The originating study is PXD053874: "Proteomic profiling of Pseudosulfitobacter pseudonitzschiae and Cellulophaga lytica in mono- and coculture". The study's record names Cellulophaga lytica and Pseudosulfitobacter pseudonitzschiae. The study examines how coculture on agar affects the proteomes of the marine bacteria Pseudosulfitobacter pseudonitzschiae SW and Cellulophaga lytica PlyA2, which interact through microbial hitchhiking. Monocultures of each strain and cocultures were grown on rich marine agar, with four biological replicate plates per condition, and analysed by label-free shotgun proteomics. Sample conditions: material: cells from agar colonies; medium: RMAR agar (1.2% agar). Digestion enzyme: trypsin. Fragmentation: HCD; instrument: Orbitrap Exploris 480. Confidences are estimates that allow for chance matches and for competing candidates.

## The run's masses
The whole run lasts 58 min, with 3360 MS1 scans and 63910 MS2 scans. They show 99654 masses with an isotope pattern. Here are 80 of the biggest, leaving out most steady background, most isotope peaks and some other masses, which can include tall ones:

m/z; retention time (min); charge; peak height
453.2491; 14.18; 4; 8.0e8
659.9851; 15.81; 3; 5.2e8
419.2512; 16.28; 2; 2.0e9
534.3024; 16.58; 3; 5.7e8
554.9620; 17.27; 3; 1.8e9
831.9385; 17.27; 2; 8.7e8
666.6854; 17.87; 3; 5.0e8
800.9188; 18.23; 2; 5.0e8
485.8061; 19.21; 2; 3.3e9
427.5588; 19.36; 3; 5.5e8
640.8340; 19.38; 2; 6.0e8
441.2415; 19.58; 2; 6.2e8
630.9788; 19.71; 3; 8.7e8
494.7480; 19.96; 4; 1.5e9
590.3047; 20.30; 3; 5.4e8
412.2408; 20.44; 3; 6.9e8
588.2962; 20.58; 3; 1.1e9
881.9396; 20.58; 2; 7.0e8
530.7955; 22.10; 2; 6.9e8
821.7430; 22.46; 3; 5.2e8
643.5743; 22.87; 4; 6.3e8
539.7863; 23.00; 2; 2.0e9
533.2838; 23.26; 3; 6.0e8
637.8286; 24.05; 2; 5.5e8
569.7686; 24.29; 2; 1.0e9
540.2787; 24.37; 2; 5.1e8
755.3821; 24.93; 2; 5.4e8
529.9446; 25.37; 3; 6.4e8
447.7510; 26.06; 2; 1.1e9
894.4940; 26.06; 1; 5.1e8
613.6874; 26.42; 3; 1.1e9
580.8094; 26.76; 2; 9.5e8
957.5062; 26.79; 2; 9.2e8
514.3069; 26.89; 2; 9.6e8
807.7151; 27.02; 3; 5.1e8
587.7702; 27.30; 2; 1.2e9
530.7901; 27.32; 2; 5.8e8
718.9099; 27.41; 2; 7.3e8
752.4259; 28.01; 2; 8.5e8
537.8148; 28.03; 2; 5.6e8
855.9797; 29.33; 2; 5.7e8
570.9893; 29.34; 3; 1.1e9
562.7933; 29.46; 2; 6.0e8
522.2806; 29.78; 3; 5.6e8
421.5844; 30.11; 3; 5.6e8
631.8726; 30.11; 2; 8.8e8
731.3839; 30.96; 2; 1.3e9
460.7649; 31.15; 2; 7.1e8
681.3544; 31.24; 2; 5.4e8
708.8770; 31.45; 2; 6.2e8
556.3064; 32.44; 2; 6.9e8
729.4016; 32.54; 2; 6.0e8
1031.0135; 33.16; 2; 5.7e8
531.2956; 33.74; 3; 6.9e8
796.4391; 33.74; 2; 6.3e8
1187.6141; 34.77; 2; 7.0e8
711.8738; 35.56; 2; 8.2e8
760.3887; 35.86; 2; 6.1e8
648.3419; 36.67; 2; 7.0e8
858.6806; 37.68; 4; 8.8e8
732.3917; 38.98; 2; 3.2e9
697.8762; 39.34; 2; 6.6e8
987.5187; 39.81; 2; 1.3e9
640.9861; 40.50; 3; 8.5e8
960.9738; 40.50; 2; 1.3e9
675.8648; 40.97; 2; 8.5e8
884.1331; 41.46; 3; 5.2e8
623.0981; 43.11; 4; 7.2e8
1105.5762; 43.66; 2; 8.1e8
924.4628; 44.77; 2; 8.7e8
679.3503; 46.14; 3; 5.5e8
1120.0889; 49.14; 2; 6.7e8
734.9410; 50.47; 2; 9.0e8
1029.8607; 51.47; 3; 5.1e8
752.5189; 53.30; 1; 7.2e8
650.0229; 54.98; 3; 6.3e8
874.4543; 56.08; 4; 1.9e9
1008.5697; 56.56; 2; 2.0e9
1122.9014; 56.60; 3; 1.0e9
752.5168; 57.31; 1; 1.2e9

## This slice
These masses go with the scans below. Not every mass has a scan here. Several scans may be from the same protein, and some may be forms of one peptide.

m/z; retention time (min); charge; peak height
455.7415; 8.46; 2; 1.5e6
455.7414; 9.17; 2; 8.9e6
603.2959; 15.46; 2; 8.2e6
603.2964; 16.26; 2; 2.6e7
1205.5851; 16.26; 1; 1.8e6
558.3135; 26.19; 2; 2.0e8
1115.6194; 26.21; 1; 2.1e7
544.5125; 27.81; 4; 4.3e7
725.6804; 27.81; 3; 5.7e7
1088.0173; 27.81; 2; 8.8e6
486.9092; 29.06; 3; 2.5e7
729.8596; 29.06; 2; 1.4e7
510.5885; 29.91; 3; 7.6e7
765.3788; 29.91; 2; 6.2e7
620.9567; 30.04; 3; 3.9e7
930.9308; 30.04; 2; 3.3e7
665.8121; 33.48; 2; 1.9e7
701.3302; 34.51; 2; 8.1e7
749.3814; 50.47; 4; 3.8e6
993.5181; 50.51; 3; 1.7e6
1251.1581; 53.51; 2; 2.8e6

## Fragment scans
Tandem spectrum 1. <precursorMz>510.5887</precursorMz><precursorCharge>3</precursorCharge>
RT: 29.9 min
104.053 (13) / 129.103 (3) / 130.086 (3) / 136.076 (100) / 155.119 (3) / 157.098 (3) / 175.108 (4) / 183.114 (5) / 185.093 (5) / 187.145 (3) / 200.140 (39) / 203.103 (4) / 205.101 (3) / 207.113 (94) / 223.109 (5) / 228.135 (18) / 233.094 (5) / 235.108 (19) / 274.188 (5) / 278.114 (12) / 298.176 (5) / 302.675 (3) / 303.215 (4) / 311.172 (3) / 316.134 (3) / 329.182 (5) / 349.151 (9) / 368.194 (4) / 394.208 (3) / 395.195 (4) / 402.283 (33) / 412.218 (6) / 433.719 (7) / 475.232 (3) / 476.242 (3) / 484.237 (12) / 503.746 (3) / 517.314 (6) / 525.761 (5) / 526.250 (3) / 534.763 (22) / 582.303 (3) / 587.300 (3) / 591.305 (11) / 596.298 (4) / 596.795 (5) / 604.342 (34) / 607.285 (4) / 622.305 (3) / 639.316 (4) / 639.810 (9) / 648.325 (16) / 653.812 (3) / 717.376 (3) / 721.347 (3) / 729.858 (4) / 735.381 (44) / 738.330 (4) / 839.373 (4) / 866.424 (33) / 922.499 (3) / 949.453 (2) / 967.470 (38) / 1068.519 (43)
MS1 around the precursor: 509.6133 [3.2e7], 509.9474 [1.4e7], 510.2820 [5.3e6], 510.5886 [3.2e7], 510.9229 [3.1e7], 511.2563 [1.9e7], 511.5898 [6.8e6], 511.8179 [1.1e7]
Putative peptide: AYNLTTMMSDVRK - confident
From: Zinc-dependent metalloprotease (Celly_0681, F0RBB3)
Interpreted peaks:
| m/z | ion |
|---|---|
| 136.076 | imm(Y) |
| 207.113 | a2 |
| 735.381 | y6 |
| 1068.519 | y9 |
| 200.140 | int(NL-CO) |
| 967.470 | y8 |
| 604.342 | y5 |
| 866.424 | y7 |
| 402.283 | y3 |
| 534.763 | y9++ |
| 235.108 | b2 |
| 228.135 | int(NL) |
| 648.325 | y11++ |
| 104.053 | imm(M) |
| 278.114 | int(YN) |
| 484.237 | y8++ |
| 591.305 | y10++ |
| 349.151 | b3 |
| 639.810 | y11-NH3++ |
| 433.719 | y7++ |
| 517.314 | y4 |
| 233.094 | int(TM) |
| 525.761 | y9-H2O++ |
| 329.182 | int(NLT) |
| 185.093 | int(TT-H2O) |
| 368.194 | y6++ |
| 303.215 | y2 |
| 203.103 | int(TT) |
| 639.316 | y11-H2O++ |
| 175.108 | int(TT-CO) |
| 729.858 | y12++ |
| 311.172 | int(NLT-H2O) |
| 205.101 | int(TM-CO) |
| 526.250 | y9-NH3++ |
| 129.103 | y1-H2O |
| 582.303 | y10-H2O++ |
| 130.086 | y1-NH3 |
| 475.232 | y8-H2O++ |
| 717.376 | y6-H2O |
| 721.347 | y12-NH3++ |
| 302.675 | y5++ |
| 949.453 | y8-H2O |

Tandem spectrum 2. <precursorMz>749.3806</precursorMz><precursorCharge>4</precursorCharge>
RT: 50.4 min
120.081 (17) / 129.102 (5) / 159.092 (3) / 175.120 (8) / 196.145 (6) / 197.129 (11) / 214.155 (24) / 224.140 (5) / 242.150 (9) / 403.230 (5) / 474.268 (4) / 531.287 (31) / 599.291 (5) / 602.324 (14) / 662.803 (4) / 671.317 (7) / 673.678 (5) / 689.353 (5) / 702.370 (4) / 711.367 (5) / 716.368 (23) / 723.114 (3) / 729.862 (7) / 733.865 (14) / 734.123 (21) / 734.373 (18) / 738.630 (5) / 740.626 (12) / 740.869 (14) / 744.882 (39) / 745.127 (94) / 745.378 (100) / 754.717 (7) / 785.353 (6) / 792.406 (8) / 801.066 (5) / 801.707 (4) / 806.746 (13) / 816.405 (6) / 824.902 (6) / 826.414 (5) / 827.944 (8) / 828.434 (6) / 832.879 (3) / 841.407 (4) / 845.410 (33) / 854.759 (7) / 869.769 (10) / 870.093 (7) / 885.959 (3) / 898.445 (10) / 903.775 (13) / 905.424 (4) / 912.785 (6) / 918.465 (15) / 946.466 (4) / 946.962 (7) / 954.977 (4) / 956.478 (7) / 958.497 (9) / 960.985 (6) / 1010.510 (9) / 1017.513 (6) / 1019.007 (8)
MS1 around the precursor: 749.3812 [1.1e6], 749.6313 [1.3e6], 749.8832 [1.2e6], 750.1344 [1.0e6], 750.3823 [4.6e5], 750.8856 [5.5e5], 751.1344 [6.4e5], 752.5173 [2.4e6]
Putative peptide: QLFSTPTWLIDNNILNKIENAGAVER + a calcium ion in place of two protons (+37.947 Da) (site open) - probable
From: Zinc-dependent metalloprotease (Celly_0681, F0RBB3)
Interpreted peaks:
| m/z | ion |
|---|---|
| 745.378 | parent-NH3++++ isotope |
| 745.127 | parent-NH3++++ |
| 744.882 | parent-H2O++++ |
| 845.410 | y8 |
| 531.287 | y5 |
| 214.155 | a2 |
| 716.368 | y7 |
| 120.081 | imm(F) |
| 918.465 | y24+++ |
| 602.324 | y6 |
| 806.746 | y21+++ |
| 242.150 | b2 |
| 1010.510 | b17-NH3++ |
| 958.497 | y9 |
| 175.120 | y1 |
| 827.944 | y15++ |
| 1019.007 | b17++ |
| 960.985 | y17++ |
| 1017.513 | y18++ |
| 224.140 | b2-H2O |
| 403.230 | y3 |
| 474.268 | y4 |
| 159.092 | imm(W) |

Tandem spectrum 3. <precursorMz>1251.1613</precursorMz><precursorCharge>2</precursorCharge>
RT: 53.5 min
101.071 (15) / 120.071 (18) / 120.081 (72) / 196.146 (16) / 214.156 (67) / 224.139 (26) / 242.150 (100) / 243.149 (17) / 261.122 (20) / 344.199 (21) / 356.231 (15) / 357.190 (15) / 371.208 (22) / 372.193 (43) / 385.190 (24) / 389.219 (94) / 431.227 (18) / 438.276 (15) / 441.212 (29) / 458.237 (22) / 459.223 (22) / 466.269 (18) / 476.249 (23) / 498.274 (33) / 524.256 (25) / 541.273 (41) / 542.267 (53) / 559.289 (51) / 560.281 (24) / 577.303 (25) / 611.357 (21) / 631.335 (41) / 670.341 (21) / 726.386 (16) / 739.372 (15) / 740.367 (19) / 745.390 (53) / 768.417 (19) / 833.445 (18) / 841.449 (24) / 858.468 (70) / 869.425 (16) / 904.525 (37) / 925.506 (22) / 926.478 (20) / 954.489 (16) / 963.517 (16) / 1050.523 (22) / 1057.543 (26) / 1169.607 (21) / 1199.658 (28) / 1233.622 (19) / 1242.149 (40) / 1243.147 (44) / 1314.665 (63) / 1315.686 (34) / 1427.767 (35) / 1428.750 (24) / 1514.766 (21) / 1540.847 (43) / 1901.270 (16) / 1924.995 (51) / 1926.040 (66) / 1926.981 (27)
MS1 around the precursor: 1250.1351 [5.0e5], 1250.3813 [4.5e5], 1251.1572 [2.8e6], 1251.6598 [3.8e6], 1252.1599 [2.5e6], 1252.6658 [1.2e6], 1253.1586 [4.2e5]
Putative peptide: QLFSTPTWLIDNNILNKIENAG - confident
From: Zinc-dependent metalloprotease (Celly_0681, F0RBB3)
Interpreted peaks:
| m/z | ion |
|---|---|
| 242.150 | b2 |
| 389.219 | b3 |
| 120.081 | imm(F) |
| 858.468 | y8 |
| 214.156 | a2 |
| 1314.665 | y12 |
| 745.390 | y7 |
| 559.289 | b5-H2O |
| 1924.995 | y17 |
| 1540.847 | y14 |
| 372.193 | b3-NH3 |
| 631.335 | y6 |
| 1242.149 | parent-H2O++ |
| 1427.767 | y13 |
| 498.274 | int(PTWL) |
| 1199.658 | y11 |
| 224.139 | b2-H2O |
| 1057.543 | b9-NH3 |
| 577.303 | b5 |
| 841.449 | y8-NH3 |
| 385.190 | int(PTW) |
| 560.281 | b5-NH3 |
| 476.249 | b4 |
| 458.237 | b4-H2O |
| 459.223 | b4-NH3 |
| 371.208 | b3-H2O |
| 1169.607 | b20-NH3++ |
| 611.357 | int(PTWLI) |
| 261.122 | y3 |
| 954.489 | y17-NH3++ |
| 726.386 | int(PTWLID) |
| 101.071 | a1 |
| 356.231 | int(LNK) |

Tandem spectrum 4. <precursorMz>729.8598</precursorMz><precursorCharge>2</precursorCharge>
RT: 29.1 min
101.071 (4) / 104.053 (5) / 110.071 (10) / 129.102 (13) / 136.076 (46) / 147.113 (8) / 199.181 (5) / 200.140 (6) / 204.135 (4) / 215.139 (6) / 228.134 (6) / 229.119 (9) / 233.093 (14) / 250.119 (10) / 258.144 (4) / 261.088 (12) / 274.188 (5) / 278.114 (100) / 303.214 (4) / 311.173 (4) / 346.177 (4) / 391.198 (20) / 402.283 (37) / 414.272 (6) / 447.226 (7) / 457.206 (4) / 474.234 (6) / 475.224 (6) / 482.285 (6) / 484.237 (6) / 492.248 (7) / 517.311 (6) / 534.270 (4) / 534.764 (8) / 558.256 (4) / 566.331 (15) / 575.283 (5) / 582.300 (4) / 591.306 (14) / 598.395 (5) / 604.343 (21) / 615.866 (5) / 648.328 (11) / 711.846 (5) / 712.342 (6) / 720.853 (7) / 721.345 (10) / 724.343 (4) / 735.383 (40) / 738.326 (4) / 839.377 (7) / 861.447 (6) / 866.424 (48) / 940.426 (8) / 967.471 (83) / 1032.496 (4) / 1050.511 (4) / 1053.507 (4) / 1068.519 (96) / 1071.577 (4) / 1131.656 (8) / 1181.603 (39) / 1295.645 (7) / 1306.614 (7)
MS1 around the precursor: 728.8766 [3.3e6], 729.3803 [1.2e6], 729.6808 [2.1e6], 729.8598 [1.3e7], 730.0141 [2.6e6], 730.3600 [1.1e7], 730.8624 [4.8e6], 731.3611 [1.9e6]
Compared with scan 1, this peptide measures about 71.04 Da lighter. The peaks in common include that scan's y6, y7, y8, y8++, y9, y9++, y10++ and y11++. Moved by the same mass: scan 1's b3 to 278.114 (b2 here).
Putative peptide: YNLTTMMSDVRK - confident
From: Zinc-dependent metalloprotease (Celly_0681, F0RBB3)
Interpreted peaks:
| m/z | ion |
|---|---|
| 278.114 | b2 |
| 1068.519 | y9 |
| 967.471 | y8 |
| 866.424 | y7 |
| 136.076 | imm(Y) |
| 735.383 | y6 |
| 1181.603 | y10 |
| 402.283 | y3 |
| 604.343 | y5 |
| 391.198 | b3 |
| 591.306 | y10++ |
| 129.102 | y1-H2O |
| 261.088 | b2-NH3 |
| 648.328 | y11++ |
| 721.345 | parent-NH3++ |
| 250.119 | a2 |
| 534.764 | y9++ |
| 147.113 | y1 |
| 492.248 | b4 |
| 1295.645 | y11 |
| 720.853 | parent-H2O++ |
| 447.226 | int(LTTM) |
| 474.234 | b4-H2O |
| 484.237 | y8++ |
| 200.140 | int(NL-CO) |
| 517.311 | y4 |
| 475.224 | b4-NH3 |
| 215.139 | int(LT) |
| 228.134 | int(NL) |
| 104.053 | imm(M) |
| 575.283 | b5-H2O |
| 1050.511 | y9-H2O |
| 303.214 | y2 |
| 582.300 | y10-H2O++ |

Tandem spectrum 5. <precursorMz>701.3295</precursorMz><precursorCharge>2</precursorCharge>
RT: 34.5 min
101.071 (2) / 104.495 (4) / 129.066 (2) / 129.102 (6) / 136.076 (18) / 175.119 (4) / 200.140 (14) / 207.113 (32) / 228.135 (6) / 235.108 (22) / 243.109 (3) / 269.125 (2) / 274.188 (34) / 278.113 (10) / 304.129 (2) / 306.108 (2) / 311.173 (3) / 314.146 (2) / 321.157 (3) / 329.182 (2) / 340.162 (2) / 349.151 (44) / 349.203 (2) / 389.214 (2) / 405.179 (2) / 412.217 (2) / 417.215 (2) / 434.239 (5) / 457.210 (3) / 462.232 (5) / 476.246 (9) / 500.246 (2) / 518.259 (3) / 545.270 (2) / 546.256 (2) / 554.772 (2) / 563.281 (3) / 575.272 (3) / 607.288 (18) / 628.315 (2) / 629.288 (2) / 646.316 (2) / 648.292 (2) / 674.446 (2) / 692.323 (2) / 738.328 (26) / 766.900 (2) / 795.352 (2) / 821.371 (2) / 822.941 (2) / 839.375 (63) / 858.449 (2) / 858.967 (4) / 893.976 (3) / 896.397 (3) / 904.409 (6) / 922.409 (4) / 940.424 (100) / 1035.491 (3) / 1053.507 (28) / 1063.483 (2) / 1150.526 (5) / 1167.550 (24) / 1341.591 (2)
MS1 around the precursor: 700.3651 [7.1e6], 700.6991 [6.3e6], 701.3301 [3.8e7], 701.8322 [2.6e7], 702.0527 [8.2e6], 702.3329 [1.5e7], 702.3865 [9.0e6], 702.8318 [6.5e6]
Compared with scan 1, this peptide measures about 128.10 Da lighter. The peaks in common include scan 1's b2 and b3. Moved by the same mass: that scan's y2 to 175.119 (y1 here), y3 to 274.188 (y2 here), y4 to 389.214 (y3 here), y5 to 476.246 (y4 here), y6 to 607.288 (y5 here).
Putative peptide: AYNLTTMMSDVR - confident
From: Zinc-dependent metalloprotease (Celly_0681, F0RBB3)
Interpreted peaks:
| m/z | ion |
|---|---|
| 940.424 | y8 |
| 839.375 | y7 |
| 349.151 | b3 |
| 274.188 | y2 |
| 207.113 | a2 |
| 1053.507 | y9 |
| 738.328 | y6 |
| 1167.550 | y10 |
| 235.108 | b2 |
| 607.288 | y5 |
| 136.076 | imm(Y) |
| 200.140 | int(NL-CO) |
| 278.113 | int(YN) |
| 476.246 | y4 |
| 228.135 | int(NL) |
| 462.232 | b4 |
| 1150.526 | y10-NH3 |
| 434.239 | a4 |
| 175.119 | y1 |
| 922.409 | y8-H2O |
| 311.173 | int(NLT-H2O) |
| 321.157 | a3 |
| 563.281 | b5 |
| 575.272 | y10-H2O++ |
| 1035.491 | y9-H2O |
| 329.182 | int(NLT) |
| 821.371 | y7-H2O |
| 546.256 | b5-NH3 |
| 389.214 | y3 |
| 646.316 | b6-H2O |
| 545.270 | b5-H2O |
| 692.323 | parent-H2O++ |

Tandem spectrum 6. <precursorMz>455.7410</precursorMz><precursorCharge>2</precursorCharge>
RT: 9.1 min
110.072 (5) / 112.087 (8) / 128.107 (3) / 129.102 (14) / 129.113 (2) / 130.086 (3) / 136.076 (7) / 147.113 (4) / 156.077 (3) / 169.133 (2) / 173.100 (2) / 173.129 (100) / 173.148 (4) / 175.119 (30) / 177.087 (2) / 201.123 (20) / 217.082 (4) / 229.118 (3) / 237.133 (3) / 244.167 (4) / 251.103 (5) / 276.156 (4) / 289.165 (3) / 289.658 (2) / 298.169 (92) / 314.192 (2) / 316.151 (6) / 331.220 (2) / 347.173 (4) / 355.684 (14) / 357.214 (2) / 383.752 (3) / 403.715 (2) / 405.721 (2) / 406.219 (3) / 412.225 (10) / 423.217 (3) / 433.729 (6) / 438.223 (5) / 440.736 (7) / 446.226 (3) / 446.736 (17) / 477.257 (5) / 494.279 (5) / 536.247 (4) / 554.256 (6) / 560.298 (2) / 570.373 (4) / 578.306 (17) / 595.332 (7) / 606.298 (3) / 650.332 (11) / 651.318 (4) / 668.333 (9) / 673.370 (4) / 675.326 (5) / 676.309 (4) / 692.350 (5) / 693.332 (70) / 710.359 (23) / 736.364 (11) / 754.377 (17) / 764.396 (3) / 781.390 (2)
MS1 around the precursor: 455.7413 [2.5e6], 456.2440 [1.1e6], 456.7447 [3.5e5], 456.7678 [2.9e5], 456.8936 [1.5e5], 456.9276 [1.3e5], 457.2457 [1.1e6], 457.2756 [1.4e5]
Putative peptide: SIDTYRR - confident
From: Zinc-dependent metalloprotease (Celly_0681, F0RBB3)
Interpreted peaks:
| m/z | ion |
|---|---|
| 173.129 | a2 |
| 298.169 | y4++ |
| 693.332 | y5-NH3 |
| 175.119 | y1 |
| 710.359 | y5 |
| 201.123 | b2 |
| 446.736 | parent-H2O++ |
| 578.306 | y4-NH3 |
| 355.684 | y5++ |
| 736.364 | b6 |
| 412.225 | y6++ |
| 112.087 | imm(R-NH3) |
| 136.076 | imm(Y) |
| 595.332 | y4 |
| 316.151 | b3 |
| 477.257 | y3-NH3 |
| 494.279 | y3 |
| 692.350 | y5-H2O |
| 536.247 | int(DTYR) |
| 347.173 | y5-NH3++ |
| 217.082 | int(DT) |
| 289.165 | y4-H2O++ |
| 229.118 | int(ID) |
| 331.220 | y2 |
| 289.658 | y4-NH3++ |
| 129.113 | imm(R) |
| 314.192 | y2-NH3 |
| 403.715 | y6-NH3++ |

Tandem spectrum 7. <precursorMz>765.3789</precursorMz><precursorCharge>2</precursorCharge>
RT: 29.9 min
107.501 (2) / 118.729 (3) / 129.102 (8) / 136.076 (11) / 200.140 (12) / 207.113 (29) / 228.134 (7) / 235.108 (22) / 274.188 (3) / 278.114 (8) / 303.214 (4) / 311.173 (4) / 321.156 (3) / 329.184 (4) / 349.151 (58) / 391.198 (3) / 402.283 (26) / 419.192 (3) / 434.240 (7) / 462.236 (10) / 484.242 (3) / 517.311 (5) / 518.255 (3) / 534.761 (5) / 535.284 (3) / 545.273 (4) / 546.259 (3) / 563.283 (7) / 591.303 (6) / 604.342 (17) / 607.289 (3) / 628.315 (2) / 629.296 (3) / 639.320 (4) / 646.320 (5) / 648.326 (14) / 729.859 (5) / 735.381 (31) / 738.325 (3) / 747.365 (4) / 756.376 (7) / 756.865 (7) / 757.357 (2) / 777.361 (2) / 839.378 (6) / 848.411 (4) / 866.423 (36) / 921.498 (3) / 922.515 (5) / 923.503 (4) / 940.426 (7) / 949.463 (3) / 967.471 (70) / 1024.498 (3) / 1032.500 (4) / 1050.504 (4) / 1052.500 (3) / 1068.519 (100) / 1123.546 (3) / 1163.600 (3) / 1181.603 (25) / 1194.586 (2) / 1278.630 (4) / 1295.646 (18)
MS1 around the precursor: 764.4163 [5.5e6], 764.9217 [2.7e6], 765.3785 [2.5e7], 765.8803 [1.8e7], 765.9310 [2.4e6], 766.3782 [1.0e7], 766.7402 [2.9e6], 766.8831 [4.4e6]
Same neutral mass as scan 1, at another charge and at about the same time. Shared peaks include scan 1's y7, y8, y8++, y9, y9++, y10++, y11++ and y12++.
Putative peptide: AYNLTTMMSDVRK - confident
From: Zinc-dependent metalloprotease (Celly_0681, F0RBB3)
Interpreted peaks:
| m/z | ion |
|---|---|
| 1068.519 | y9 |
| 967.471 | y8 |
| 349.151 | b3 |
| 866.423 | y7 |
| 735.381 | y6 |
| 207.113 | a2 |
| 402.283 | y3 |
| 1181.603 | y10 |
| 235.108 | b2 |
| 1295.646 | y11 |
| 604.342 | y5 |
| 648.326 | y11++ |
| 200.140 | int(NL-CO) |
| 136.076 | imm(Y) |
| 462.236 | b4 |
| 129.102 | y1-H2O |
| 278.114 | int(YN) |
| 228.134 | int(NL) |
| 563.283 | b5 |
| 434.240 | a4 |
| 756.865 | parent-NH3++ |
| 756.376 | parent-H2O++ |
| 591.303 | y10++ |
| 646.320 | b6-H2O |
| 729.859 | y12++ |
| 534.761 | y9++ |
| 517.311 | y4 |
| 639.320 | y11-H2O++ |
| 1050.504 | y9-H2O |
| 311.173 | int(NLT-H2O) |
| 545.273 | b5-H2O |
| 303.214 | y2 |
| 329.184 | int(NLT) |
| 1278.630 | y11-NH3 |
| 848.411 | y7-H2O |
| 546.259 | b5-NH3 |
| 949.463 | y8-H2O |
| 321.156 | a3 |
| 391.198 | int(YNL) |
| 484.242 | y8++ |
| 1163.600 | y10-H2O |
| 777.361 | b7-H2O |

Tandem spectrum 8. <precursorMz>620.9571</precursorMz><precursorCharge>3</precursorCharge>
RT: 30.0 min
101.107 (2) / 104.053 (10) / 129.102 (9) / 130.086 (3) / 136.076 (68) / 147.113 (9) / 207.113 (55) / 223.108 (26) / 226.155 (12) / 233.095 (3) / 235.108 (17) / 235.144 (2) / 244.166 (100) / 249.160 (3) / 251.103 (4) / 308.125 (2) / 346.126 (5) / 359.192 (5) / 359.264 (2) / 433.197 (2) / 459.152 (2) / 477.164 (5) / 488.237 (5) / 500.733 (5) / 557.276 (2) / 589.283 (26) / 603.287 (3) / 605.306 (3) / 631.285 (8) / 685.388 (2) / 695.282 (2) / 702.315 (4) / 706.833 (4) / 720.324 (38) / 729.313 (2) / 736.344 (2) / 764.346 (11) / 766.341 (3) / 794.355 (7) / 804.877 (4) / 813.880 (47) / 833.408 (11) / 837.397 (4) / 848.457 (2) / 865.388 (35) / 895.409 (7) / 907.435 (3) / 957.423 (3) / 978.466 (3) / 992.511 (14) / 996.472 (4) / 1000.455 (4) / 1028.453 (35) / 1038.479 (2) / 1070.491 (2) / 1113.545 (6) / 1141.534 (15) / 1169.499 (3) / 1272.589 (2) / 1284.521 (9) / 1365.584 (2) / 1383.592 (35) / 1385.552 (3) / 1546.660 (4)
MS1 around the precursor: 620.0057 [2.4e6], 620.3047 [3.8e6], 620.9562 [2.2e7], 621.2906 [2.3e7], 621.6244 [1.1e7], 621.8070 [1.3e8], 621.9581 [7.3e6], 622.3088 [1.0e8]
Putative peptide: AYVDRMEYLMTEDPK - confident
From: Zinc-dependent metalloprotease (Celly_0681, F0RBB3)
Interpreted peaks:
| m/z | ion |
|---|---|
| 244.166 | y2 |
| 136.076 | imm(Y) |
| 207.113 | a2 |
| 813.880 | y13++ |
| 720.324 | y6 |
| 865.388 | b7 |
| 1028.453 | b8 |
| 589.283 | y5 |
| 235.108 | b2 |
| 1141.534 | b9 |
| 226.155 | y2-H2O |
| 764.346 | y12++ |
| 833.408 | y7 |
| 104.053 | imm(M) |
| 147.113 | y1 |
| 129.102 | y1-H2O |
| 895.409 | y14++ |
| 1113.545 | a9 |
| 346.126 | int(TED) |
| 359.192 | y3 |
| 477.164 | int(MTED) |
| 488.237 | y4 |
| 996.472 | y8 |
| 1000.455 | a8 |
| 702.315 | y6-H2O |
| 706.833 | y11++ |
| 804.877 | y13-H2O++ |
| 837.397 | a7 |
| 978.466 | y8-H2O |
| 233.095 | int(MT) |
| 605.306 | b5 |
| 130.086 | y1-NH3 |
| 433.197 | b7++ |
| 736.344 | b6 |
| 101.107 | imm(K) |
Probably co-isolated: SYGSYYYLVK (2+), giving b2 251.103, b3 308.125, y3 359.264, y5 685.388, y6 848.457, y8 992.511

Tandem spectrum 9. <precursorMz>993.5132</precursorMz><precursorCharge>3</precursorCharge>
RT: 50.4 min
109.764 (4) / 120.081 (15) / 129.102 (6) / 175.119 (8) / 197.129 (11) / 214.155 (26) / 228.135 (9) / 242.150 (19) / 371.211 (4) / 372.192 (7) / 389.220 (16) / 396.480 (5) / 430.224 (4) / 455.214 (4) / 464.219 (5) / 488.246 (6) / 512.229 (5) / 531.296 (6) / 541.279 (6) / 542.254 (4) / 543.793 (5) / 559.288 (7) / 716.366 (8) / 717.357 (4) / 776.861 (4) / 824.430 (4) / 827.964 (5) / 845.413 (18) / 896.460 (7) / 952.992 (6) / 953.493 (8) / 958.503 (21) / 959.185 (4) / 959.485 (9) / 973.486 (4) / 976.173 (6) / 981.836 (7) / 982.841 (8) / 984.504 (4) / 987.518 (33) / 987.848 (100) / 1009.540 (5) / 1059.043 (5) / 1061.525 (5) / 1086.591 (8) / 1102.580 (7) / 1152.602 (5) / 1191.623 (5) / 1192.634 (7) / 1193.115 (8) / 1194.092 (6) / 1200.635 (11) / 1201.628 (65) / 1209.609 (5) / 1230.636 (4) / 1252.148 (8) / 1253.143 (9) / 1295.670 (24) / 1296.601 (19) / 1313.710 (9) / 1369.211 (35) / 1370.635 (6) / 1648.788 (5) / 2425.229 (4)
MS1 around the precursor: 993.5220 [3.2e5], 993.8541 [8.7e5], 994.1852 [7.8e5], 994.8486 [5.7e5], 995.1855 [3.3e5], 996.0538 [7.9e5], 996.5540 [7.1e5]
Compared with scan 2, the neutral mass is about 15.98 Da lighter. Shared peaks include scan 2's b2, y1, y5, y7, y8 and y9. Moved by the same mass, divided by the ion's charge: scan 2's y17++ to 952.992, y18++ to 1009.540.
Putative peptide: QLFSTPTWLIDNNILNKIENAGAVER plus a sodium ion in place of a proton (+21.982 Da), site not determined - probable
From: Zinc-dependent metalloprotease (Celly_0681, F0RBB3)
Interpreted peaks:
| m/z | ion |
|---|---|
| 987.848 | parent-NH3+++ |
| 1201.628 | y21++ |
| 1369.211 | y24++ |
| 987.518 | parent-H2O+++ |
| 214.155 | a2 |
| 1295.670 | y23++ |
| 958.503 | y9 |
| 242.150 | b2 |
| 845.413 | y8 |
| 389.220 | b3 |
| 120.081 | imm(F) |
| 1200.635 | y11 |
| 228.135 | int(NI) |
| 1313.710 | y12 |
| 1253.143 | b22++ |
| 1193.115 | y21-NH3++ |
| 175.119 | y1 |
| 1086.591 | y10 |
| 953.493 | y17++ isotope |
| 1252.148 | y22++ |
| 716.366 | y7 |
| 1192.634 | y21-H2O++ |
| 896.460 | y16++ |
| 372.192 | b3-NH3 |
| 559.288 | b5-H2O |
| 1102.580 | y19++ |
| 531.296 | y5 |
| 952.992 | y17++ |
| 1648.788 | b14-NH3 |
| 1009.540 | y18++ |
| 543.793 | y10++ |
| 371.211 | b3-H2O |

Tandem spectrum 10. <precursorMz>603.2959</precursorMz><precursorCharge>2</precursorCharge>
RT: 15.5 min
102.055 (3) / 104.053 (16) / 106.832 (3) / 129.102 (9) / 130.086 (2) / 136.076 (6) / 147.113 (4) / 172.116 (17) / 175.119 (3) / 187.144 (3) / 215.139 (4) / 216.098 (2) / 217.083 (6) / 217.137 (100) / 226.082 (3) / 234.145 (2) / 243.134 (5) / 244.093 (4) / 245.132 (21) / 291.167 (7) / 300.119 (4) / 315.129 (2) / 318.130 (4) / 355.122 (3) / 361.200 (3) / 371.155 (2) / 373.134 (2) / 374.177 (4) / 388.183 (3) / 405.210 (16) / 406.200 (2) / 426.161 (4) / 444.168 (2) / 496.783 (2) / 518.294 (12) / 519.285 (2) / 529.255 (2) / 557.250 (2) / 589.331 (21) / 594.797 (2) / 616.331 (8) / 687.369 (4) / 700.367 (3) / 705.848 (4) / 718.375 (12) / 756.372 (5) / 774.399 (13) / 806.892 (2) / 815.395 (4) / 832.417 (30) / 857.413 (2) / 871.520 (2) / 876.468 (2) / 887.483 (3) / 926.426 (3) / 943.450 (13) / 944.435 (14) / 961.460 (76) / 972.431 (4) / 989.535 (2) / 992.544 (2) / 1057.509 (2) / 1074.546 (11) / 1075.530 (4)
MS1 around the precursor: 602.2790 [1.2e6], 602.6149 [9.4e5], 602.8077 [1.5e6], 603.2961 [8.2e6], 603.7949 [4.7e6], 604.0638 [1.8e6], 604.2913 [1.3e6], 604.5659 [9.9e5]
Putative peptide: MIENEALNGSK - confident
From: Zinc-dependent metalloprotease (Celly_0681, F0RBB3)
Interpreted peaks:
| m/z | ion |
|---|---|
| 217.137 | a2 |
| 961.460 | y9 |
| 832.417 | y8 |
| 589.331 | y6 |
| 245.132 | b2 |
| 405.210 | y4 |
| 104.053 | imm(M) |
| 944.435 | y9-NH3 |
| 943.450 | y9-H2O |
| 518.294 | y5 |
| 718.375 | y7 |
| 1074.546 | y10 |
| 129.102 | y1-H2O |
| 291.167 | y3 |
| 243.134 | int(IE) |
| 815.395 | y8-NH3 |
| 374.177 | b3 |
| 147.113 | y1 |
| 215.139 | int(IE-CO) |
| 244.093 | int(EN) |
| 102.055 | imm(E) |
| 226.082 | int(EN-H2O) |
| 388.183 | y4-NH3 |
| 700.367 | y7-H2O |
| 216.098 | int(EN-CO) |
| 373.134 | int(ENE) |
| 130.086 | y1-NH3 |
| 1057.509 | y10-NH3 |
| 234.145 | y2 |
| 315.129 | int(NEA) |

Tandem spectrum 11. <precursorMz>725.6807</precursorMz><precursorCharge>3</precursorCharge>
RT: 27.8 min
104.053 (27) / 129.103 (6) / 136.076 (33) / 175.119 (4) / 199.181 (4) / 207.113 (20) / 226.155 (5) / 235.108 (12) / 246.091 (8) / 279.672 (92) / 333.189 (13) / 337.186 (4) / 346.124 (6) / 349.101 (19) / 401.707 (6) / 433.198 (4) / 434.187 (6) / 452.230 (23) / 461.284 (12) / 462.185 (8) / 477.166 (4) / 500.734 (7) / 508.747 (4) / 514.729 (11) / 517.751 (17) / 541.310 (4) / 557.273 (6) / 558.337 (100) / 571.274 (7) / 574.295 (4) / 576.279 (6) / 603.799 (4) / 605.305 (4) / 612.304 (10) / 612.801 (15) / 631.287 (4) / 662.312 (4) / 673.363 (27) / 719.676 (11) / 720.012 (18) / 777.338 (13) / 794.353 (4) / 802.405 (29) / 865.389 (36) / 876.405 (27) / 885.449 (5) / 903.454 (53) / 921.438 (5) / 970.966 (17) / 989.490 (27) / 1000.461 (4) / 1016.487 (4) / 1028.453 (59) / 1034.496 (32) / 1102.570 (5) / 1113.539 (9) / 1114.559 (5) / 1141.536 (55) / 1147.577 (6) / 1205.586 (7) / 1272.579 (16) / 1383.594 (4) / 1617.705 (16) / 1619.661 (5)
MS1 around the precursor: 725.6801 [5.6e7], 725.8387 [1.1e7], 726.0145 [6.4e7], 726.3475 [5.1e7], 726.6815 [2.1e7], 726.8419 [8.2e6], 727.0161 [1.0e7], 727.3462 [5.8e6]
Against scan 8, this peptide measures about 314.17 Da heavier. Shared peaks include scan 8's b2, b5, b7, b7++, b8 and b9. Moved by the same mass: scan 8's y1 to 461.284 (y4 here), y2 to 558.337 (y5 here), y3 to 673.363 (y6 here), y4 to 802.405 (y7 here), y5 to 903.454 (y8 here).
Putative peptide: AYVDRMEYLMTEDPKASR - confident
From: Zinc-dependent metalloprotease (Celly_0681, F0RBB3)
Interpreted peaks:
| m/z | ion |
|---|---|
| 558.337 | y5 |
| 279.672 | y5++ |
| 1028.453 | b8 |
| 1141.536 | b9 |
| 903.454 | y8 |
| 865.389 | b7 |
| 136.076 | imm(Y) |
| 1034.496 | y9 |
| 802.405 | y7 |
| 104.053 | imm(M) |
| 673.363 | y6 |
| 452.230 | y8++ |
| 207.113 | a2 |
| 720.012 | parent-H2O+++ isotope |
| 517.751 | y9++ |
| 970.966 | y16++ |
| 1617.705 | b13 |
| 1272.579 | b10 |
| 333.189 | y3 |
| 461.284 | y4 |
| 235.108 | b2 |
| 719.676 | parent-H2O+++ |
| 514.729 | b8++ |
| 1113.539 | a9 |
| 571.274 | b9++ |
| 1147.577 | y10 |
| 346.124 | int(TED) |
| 401.707 | y7++ |
| 921.438 | y15++ |
| 226.155 | int(PK) |
| 885.449 | y8-H2O |
| 433.198 | b7++ |
| 1016.487 | y9-H2O |
| 574.295 | y10++ |
| 175.119 | y1 |
| 337.186 | y6++ |
| 1000.461 | a8 |
| 541.310 | y5-NH3 |
| 605.305 | b5 |
| 508.747 | y9-H2O++ |
| 477.166 | int(MTED) |

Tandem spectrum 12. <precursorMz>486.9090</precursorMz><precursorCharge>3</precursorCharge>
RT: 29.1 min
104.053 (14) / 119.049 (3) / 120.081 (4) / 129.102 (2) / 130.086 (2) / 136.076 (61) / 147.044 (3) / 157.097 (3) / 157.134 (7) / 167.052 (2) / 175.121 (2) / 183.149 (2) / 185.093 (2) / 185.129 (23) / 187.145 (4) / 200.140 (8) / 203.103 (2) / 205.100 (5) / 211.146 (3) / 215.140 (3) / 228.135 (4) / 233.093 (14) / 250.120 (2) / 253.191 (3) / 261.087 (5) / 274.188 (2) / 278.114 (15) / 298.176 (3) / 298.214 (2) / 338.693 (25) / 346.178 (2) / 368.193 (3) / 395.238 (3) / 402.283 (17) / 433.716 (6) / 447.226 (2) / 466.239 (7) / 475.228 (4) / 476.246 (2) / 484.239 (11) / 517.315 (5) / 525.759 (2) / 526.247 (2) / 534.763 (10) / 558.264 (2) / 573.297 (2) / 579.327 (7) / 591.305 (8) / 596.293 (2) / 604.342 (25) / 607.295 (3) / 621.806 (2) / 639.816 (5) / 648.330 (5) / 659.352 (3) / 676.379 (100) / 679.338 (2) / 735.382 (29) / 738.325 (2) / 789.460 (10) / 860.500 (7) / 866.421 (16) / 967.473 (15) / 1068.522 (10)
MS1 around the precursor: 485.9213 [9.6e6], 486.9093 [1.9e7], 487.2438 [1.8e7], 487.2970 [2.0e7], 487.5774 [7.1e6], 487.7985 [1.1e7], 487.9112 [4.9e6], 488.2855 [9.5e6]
The same neutral mass as scan 4, in a different charge state and at about the same time. Shared peaks include that scan's y6, y7, y8, y8++, y9, y9++, y10++ and y11++.
Putative peptide: YNLTTMMSDVRK - confident
From: Zinc-dependent metalloprotease (Celly_0681, F0RBB3)
Interpreted peaks:
| m/z | ion |
|---|---|
| 136.076 | imm(Y) |
| 735.382 | y6 |
| 604.342 | y5 |
| 402.283 | y3 |
| 866.421 | y7 |
| 967.473 | y8 |
| 278.114 | b2 |
| 104.053 | imm(M) |
| 484.239 | y8++ |
| 534.763 | y9++ |
| 1068.522 | y9 |
| 591.305 | y10++ |
| 200.140 | int(NL-CO) |
| 433.716 | y7++ |
| 261.087 | b2-NH3 |
| 648.330 | y11++ |
| 517.315 | y4 |
| 639.816 | y11-NH3++ |
| 228.135 | int(NL) |
| 187.145 | int(LT-CO) |
| 368.193 | y6++ |
| 215.140 | int(LT) |
| 250.120 | a2 |
| 185.093 | int(TT-H2O) |
| 129.102 | y1-H2O |
| 525.759 | y9-H2O++ |
| 130.086 | y1-NH3 |
| 203.103 | int(TT) |
| 447.226 | int(LTTM) |
| 526.247 | y9-NH3++ |

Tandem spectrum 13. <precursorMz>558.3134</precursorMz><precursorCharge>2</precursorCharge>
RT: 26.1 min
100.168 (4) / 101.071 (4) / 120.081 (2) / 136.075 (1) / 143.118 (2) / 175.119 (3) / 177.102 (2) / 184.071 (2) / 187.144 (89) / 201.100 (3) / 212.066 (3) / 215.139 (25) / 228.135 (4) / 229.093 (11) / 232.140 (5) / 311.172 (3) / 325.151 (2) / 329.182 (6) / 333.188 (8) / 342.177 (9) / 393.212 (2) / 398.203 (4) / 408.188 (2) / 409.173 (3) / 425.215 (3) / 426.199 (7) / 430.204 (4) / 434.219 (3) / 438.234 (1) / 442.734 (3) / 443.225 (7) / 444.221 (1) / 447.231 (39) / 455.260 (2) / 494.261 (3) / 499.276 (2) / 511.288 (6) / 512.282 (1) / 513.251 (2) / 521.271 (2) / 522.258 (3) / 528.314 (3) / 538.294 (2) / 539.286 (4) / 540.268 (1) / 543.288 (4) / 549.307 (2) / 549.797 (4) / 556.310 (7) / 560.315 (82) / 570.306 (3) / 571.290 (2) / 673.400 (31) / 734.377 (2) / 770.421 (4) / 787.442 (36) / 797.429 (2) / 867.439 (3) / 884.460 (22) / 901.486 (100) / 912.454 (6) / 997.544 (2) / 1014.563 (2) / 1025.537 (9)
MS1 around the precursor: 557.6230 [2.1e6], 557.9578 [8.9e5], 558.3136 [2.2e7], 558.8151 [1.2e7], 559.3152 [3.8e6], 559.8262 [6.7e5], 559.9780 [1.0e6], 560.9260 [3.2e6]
Putative peptide: TLNNLLNTGR - confident
From: Zinc-dependent metalloprotease (Celly_0681, F0RBB3)
Interpreted peaks:
| m/z | ion |
|---|---|
| 901.486 | y8 |
| 187.144 | a2 |
| 560.315 | y5 |
| 447.231 | y4 |
| 787.442 | y7 |
| 673.400 | y6 |
| 215.139 | b2 |
| 884.460 | y8-NH3 |
| 229.093 | int(NN) |
| 342.177 | int(LNN) |
| 333.188 | y3 |
| 443.225 | b4 |
| 426.199 | b4-NH3 |
| 556.310 | b5 |
| 329.182 | b3 |
| 232.140 | y2 |
| 539.286 | b5-NH3 |
| 430.204 | y4-NH3 |
| 228.135 | int(LN) |
| 549.797 | parent-NH3++ |
| 770.421 | y7-NH3 |
| 543.288 | y5-NH3 |
| 442.734 | y8-NH3++ |
| 311.172 | b3-H2O |
| 175.119 | y1 |
| 425.215 | b4-H2O |
| 201.100 | int(NN-CO) |
| 528.314 | a5 |
| 538.294 | b5-H2O |
| 1014.563 | y9 |
| 549.307 | parent-H2O++ |
| 997.544 | y9-NH3 |
| 455.260 | int(LNNL) |
| 499.276 | y9-NH3++ |

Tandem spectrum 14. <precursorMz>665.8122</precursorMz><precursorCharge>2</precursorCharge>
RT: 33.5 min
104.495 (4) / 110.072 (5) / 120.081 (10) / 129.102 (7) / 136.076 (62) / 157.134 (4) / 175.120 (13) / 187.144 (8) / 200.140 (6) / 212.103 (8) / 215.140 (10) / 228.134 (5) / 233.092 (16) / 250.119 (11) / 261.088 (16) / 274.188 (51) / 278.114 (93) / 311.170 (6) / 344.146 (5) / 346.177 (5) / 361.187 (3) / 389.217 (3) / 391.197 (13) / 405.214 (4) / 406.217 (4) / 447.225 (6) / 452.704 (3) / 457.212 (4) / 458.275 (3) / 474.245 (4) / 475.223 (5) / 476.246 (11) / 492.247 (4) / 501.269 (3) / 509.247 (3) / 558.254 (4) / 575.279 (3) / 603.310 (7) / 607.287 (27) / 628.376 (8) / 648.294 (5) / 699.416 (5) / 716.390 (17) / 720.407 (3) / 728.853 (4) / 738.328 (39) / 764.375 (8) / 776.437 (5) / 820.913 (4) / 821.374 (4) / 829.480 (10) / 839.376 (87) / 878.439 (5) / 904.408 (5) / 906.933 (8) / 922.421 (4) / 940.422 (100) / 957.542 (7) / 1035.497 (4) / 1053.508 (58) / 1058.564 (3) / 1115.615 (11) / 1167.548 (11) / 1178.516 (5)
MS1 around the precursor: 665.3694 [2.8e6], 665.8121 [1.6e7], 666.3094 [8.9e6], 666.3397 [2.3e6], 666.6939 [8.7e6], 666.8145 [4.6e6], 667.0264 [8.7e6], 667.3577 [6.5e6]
Relative to scan 5, this peptide measures about 71.03 Da lighter. The peaks in common include that scan's y3, y4, y5, y6, y7, y8, y9 and y10. Shifted by that mass: scan 5's b3 to 278.114 (b2 here), b4 to 391.197 (b3 here), b5 to 492.247 (b4 here).
Putative peptide: YNLTTMMSDVR - confident
From: Zinc-dependent metalloprotease (Celly_0681, F0RBB3)
Interpreted peaks:
| m/z | ion |
|---|---|
| 940.422 | y8 |
| 278.114 | b2 |
| 839.376 | y7 |
| 136.076 | imm(Y) |
| 1053.508 | y9 |
| 274.188 | y2 |
| 738.328 | y6 |
| 607.287 | y5 |
| 261.088 | b2-NH3 |
| 391.197 | b3 |
| 175.120 | y1 |
| 476.246 | y4 |
| 1167.548 | y10 |
| 250.119 | a2 |
| 215.140 | int(LT) |
| 187.144 | int(LT-CO) |
| 447.225 | int(LTTM) |
| 200.140 | int(NL-CO) |
| 475.223 | b4-NH3 |
| 228.134 | int(NL) |
| 922.421 | y8-H2O |
| 1035.497 | y9-H2O |
| 492.247 | b4 |
| 575.279 | b5-H2O |
| 389.217 | y3 |

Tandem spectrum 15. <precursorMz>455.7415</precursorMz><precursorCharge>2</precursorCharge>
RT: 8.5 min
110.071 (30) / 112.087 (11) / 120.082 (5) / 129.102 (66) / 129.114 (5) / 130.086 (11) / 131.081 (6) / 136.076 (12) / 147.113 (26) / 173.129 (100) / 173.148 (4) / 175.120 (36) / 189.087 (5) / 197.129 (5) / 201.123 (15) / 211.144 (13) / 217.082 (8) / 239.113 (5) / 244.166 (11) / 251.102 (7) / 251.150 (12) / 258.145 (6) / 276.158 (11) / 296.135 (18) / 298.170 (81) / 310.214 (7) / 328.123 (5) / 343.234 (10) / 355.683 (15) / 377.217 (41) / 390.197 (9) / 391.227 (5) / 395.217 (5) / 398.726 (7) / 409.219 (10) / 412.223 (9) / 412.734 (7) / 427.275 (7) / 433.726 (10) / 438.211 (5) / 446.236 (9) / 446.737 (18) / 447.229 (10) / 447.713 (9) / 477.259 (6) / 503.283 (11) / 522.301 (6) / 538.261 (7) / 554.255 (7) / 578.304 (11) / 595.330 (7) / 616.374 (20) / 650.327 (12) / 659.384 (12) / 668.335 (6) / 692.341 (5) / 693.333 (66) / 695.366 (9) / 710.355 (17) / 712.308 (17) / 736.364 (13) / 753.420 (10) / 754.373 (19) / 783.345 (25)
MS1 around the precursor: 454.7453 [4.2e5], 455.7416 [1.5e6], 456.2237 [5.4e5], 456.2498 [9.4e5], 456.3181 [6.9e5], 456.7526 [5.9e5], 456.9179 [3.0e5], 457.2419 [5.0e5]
The same precursor as scan 6. The peaks in common include that scan's b2, b6, y1, y4, y4++, y5, y5++ and y6++.
Putative peptide: SIDTYRR - probable
From: Zinc-dependent metalloprotease (Celly_0681, F0RBB3)
Interpreted peaks:
| m/z | ion |
|---|---|
| 173.129 | a2 |
| 298.170 | y4++ |
| 693.333 | y5-NH3 |
| 175.120 | y1 |
| 446.737 | parent-H2O++ |
| 710.355 | y5 |
| 355.683 | y5++ |
| 201.123 | b2 |
| 736.364 | b6 |
| 136.076 | imm(Y) |
| 112.087 | imm(R-NH3) |
| 578.304 | y4-NH3 |
| 447.229 | parent-NH3++ |
| 412.223 | y6++ |
| 217.082 | int(DT) |
| 595.330 | y4 |
| 477.259 | y3-NH3 |
| 129.114 | imm(R) |
| 692.341 | y5-H2O |
| 189.087 | int(DT-CO) |
Probably co-isolated: SAHLINEK (2+), giving y1 147.113, y2 276.158, b3 296.135, y3 390.197, b4 409.219, y4 503.283, b5 522.301, y6 753.420

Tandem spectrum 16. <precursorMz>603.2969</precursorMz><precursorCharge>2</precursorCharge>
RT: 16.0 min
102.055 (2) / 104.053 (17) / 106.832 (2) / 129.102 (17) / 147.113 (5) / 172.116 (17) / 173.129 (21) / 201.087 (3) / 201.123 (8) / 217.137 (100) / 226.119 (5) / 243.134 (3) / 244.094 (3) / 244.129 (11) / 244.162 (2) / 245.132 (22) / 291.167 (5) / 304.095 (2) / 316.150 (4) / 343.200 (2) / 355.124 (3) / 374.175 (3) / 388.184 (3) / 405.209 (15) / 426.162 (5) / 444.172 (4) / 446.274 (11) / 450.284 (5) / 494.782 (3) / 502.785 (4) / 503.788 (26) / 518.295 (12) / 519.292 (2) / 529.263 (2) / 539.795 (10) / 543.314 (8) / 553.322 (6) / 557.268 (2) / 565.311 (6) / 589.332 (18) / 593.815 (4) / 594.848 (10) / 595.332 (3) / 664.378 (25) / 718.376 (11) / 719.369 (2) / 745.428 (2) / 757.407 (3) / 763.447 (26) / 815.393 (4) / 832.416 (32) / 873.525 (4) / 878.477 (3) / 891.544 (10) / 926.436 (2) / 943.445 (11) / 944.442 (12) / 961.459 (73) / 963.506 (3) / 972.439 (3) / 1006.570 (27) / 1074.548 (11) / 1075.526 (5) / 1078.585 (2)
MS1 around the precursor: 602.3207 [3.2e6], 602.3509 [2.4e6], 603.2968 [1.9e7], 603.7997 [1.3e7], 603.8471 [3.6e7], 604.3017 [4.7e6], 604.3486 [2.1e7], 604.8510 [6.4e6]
Same precursor as scan 10. The peaks in common include that scan's y3, y4, y5, y6, y7, y8, y9 and y10.
Putative peptide: MIENEALNGSK - confident
From: Zinc-dependent metalloprotease (Celly_0681, F0RBB3)
Interpreted peaks:
| m/z | ion |
|---|---|
| 217.137 | a2 |
| 961.459 | y9 |
| 832.416 | y8 |
| 245.132 | b2 |
| 589.332 | y6 |
| 129.102 | y1-H2O |
| 104.053 | imm(M) |
| 405.209 | y4 |
| 944.442 | y9-NH3 |
| 518.295 | y5 |
| 943.445 | y9-H2O |
| 718.376 | y7 |
| 1074.548 | y10 |
| 147.113 | y1 |
| 291.167 | y3 |
| 444.172 | int(ENEA) |
| 815.393 | y8-NH3 |
| 972.439 | b9 |
| 244.094 | int(EN) |
| 201.087 | int(EA) |
| 374.175 | b3 |
| 388.184 | y4-NH3 |
| 243.134 | int(IE) |
| 102.055 | imm(E) |
| 529.263 | y10-NH3++ |
Probably co-isolated: TVDKVVDRFK (2+), giving b2 201.123, b3 316.150, y3 450.284, b5 543.314, y4 565.311, y5 664.378, b7 757.407, y6 763.447, y7 891.544, y8 1006.570

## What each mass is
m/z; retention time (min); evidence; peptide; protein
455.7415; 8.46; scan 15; SIDTYRR; Zinc-dependent metalloprotease (F0RBB3)
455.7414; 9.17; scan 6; SIDTYRR; Zinc-dependent metalloprotease (F0RBB3)
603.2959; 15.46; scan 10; MIENEALNGSK; Zinc-dependent metalloprotease (F0RBB3)
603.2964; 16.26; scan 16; MIENEALNGSK; Zinc-dependent metalloprotease (F0RBB3)
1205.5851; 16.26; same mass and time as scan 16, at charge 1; MIENEALNGSK; Zinc-dependent metalloprotease (F0RBB3)
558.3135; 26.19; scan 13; TLNNLLNTGR; Zinc-dependent metalloprotease (F0RBB3)
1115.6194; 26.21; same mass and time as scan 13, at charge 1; TLNNLLNTGR; Zinc-dependent metalloprotease (F0RBB3)
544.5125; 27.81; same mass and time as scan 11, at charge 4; AYVDRMEYLMTEDPKASR; Zinc-dependent metalloprotease (F0RBB3)
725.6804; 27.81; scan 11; AYVDRMEYLMTEDPKASR; Zinc-dependent metalloprotease (F0RBB3)
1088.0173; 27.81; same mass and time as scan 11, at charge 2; AYVDRMEYLMTEDPKASR; Zinc-dependent metalloprotease (F0RBB3)
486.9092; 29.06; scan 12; YNLTTMMSDVRK; Zinc-dependent metalloprotease (F0RBB3)
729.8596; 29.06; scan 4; YNLTTMMSDVRK; Zinc-dependent metalloprotease (F0RBB3)
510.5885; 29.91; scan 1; AYNLTTMMSDVRK; Zinc-dependent metalloprotease (F0RBB3)
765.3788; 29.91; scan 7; AYNLTTMMSDVRK; Zinc-dependent metalloprotease (F0RBB3)
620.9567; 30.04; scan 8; AYVDRMEYLMTEDPK; Zinc-dependent metalloprotease (F0RBB3)
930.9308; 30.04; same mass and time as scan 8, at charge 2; AYVDRMEYLMTEDPK; Zinc-dependent metalloprotease (F0RBB3)
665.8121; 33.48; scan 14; YNLTTMMSDVR; Zinc-dependent metalloprotease (F0RBB3)
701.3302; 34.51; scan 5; AYNLTTMMSDVR; Zinc-dependent metalloprotease (F0RBB3)
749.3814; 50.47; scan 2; QLFSTPTWLIDNNILNKIENAGAVER with a calcium ion in place of two protons (+37.947 Da) (unlocalised); Zinc-dependent metalloprotease (F0RBB3)
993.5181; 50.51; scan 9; QLFSTPTWLIDNNILNKIENAGAVER and a sodium ion in place of a proton (+21.982 Da), position not fixed by the fragments; Zinc-dependent metalloprotease (F0RBB3)
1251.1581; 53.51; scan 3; QLFSTPTWLIDNNILNKIENAG; Zinc-dependent metalloprotease (F0RBB3)

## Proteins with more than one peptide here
- Scans 1, 2, 3, 4, 5, 6, 7, 8, 9, 10, 11, 12, 13, 14, 15 and 16: 11 peptides of Zinc-dependent metalloprotease (Celly_0681, F0RBB3). These scans cover residues 662-687, 695-704, 708-731, 742-748 and 753-770 of its 826 residues.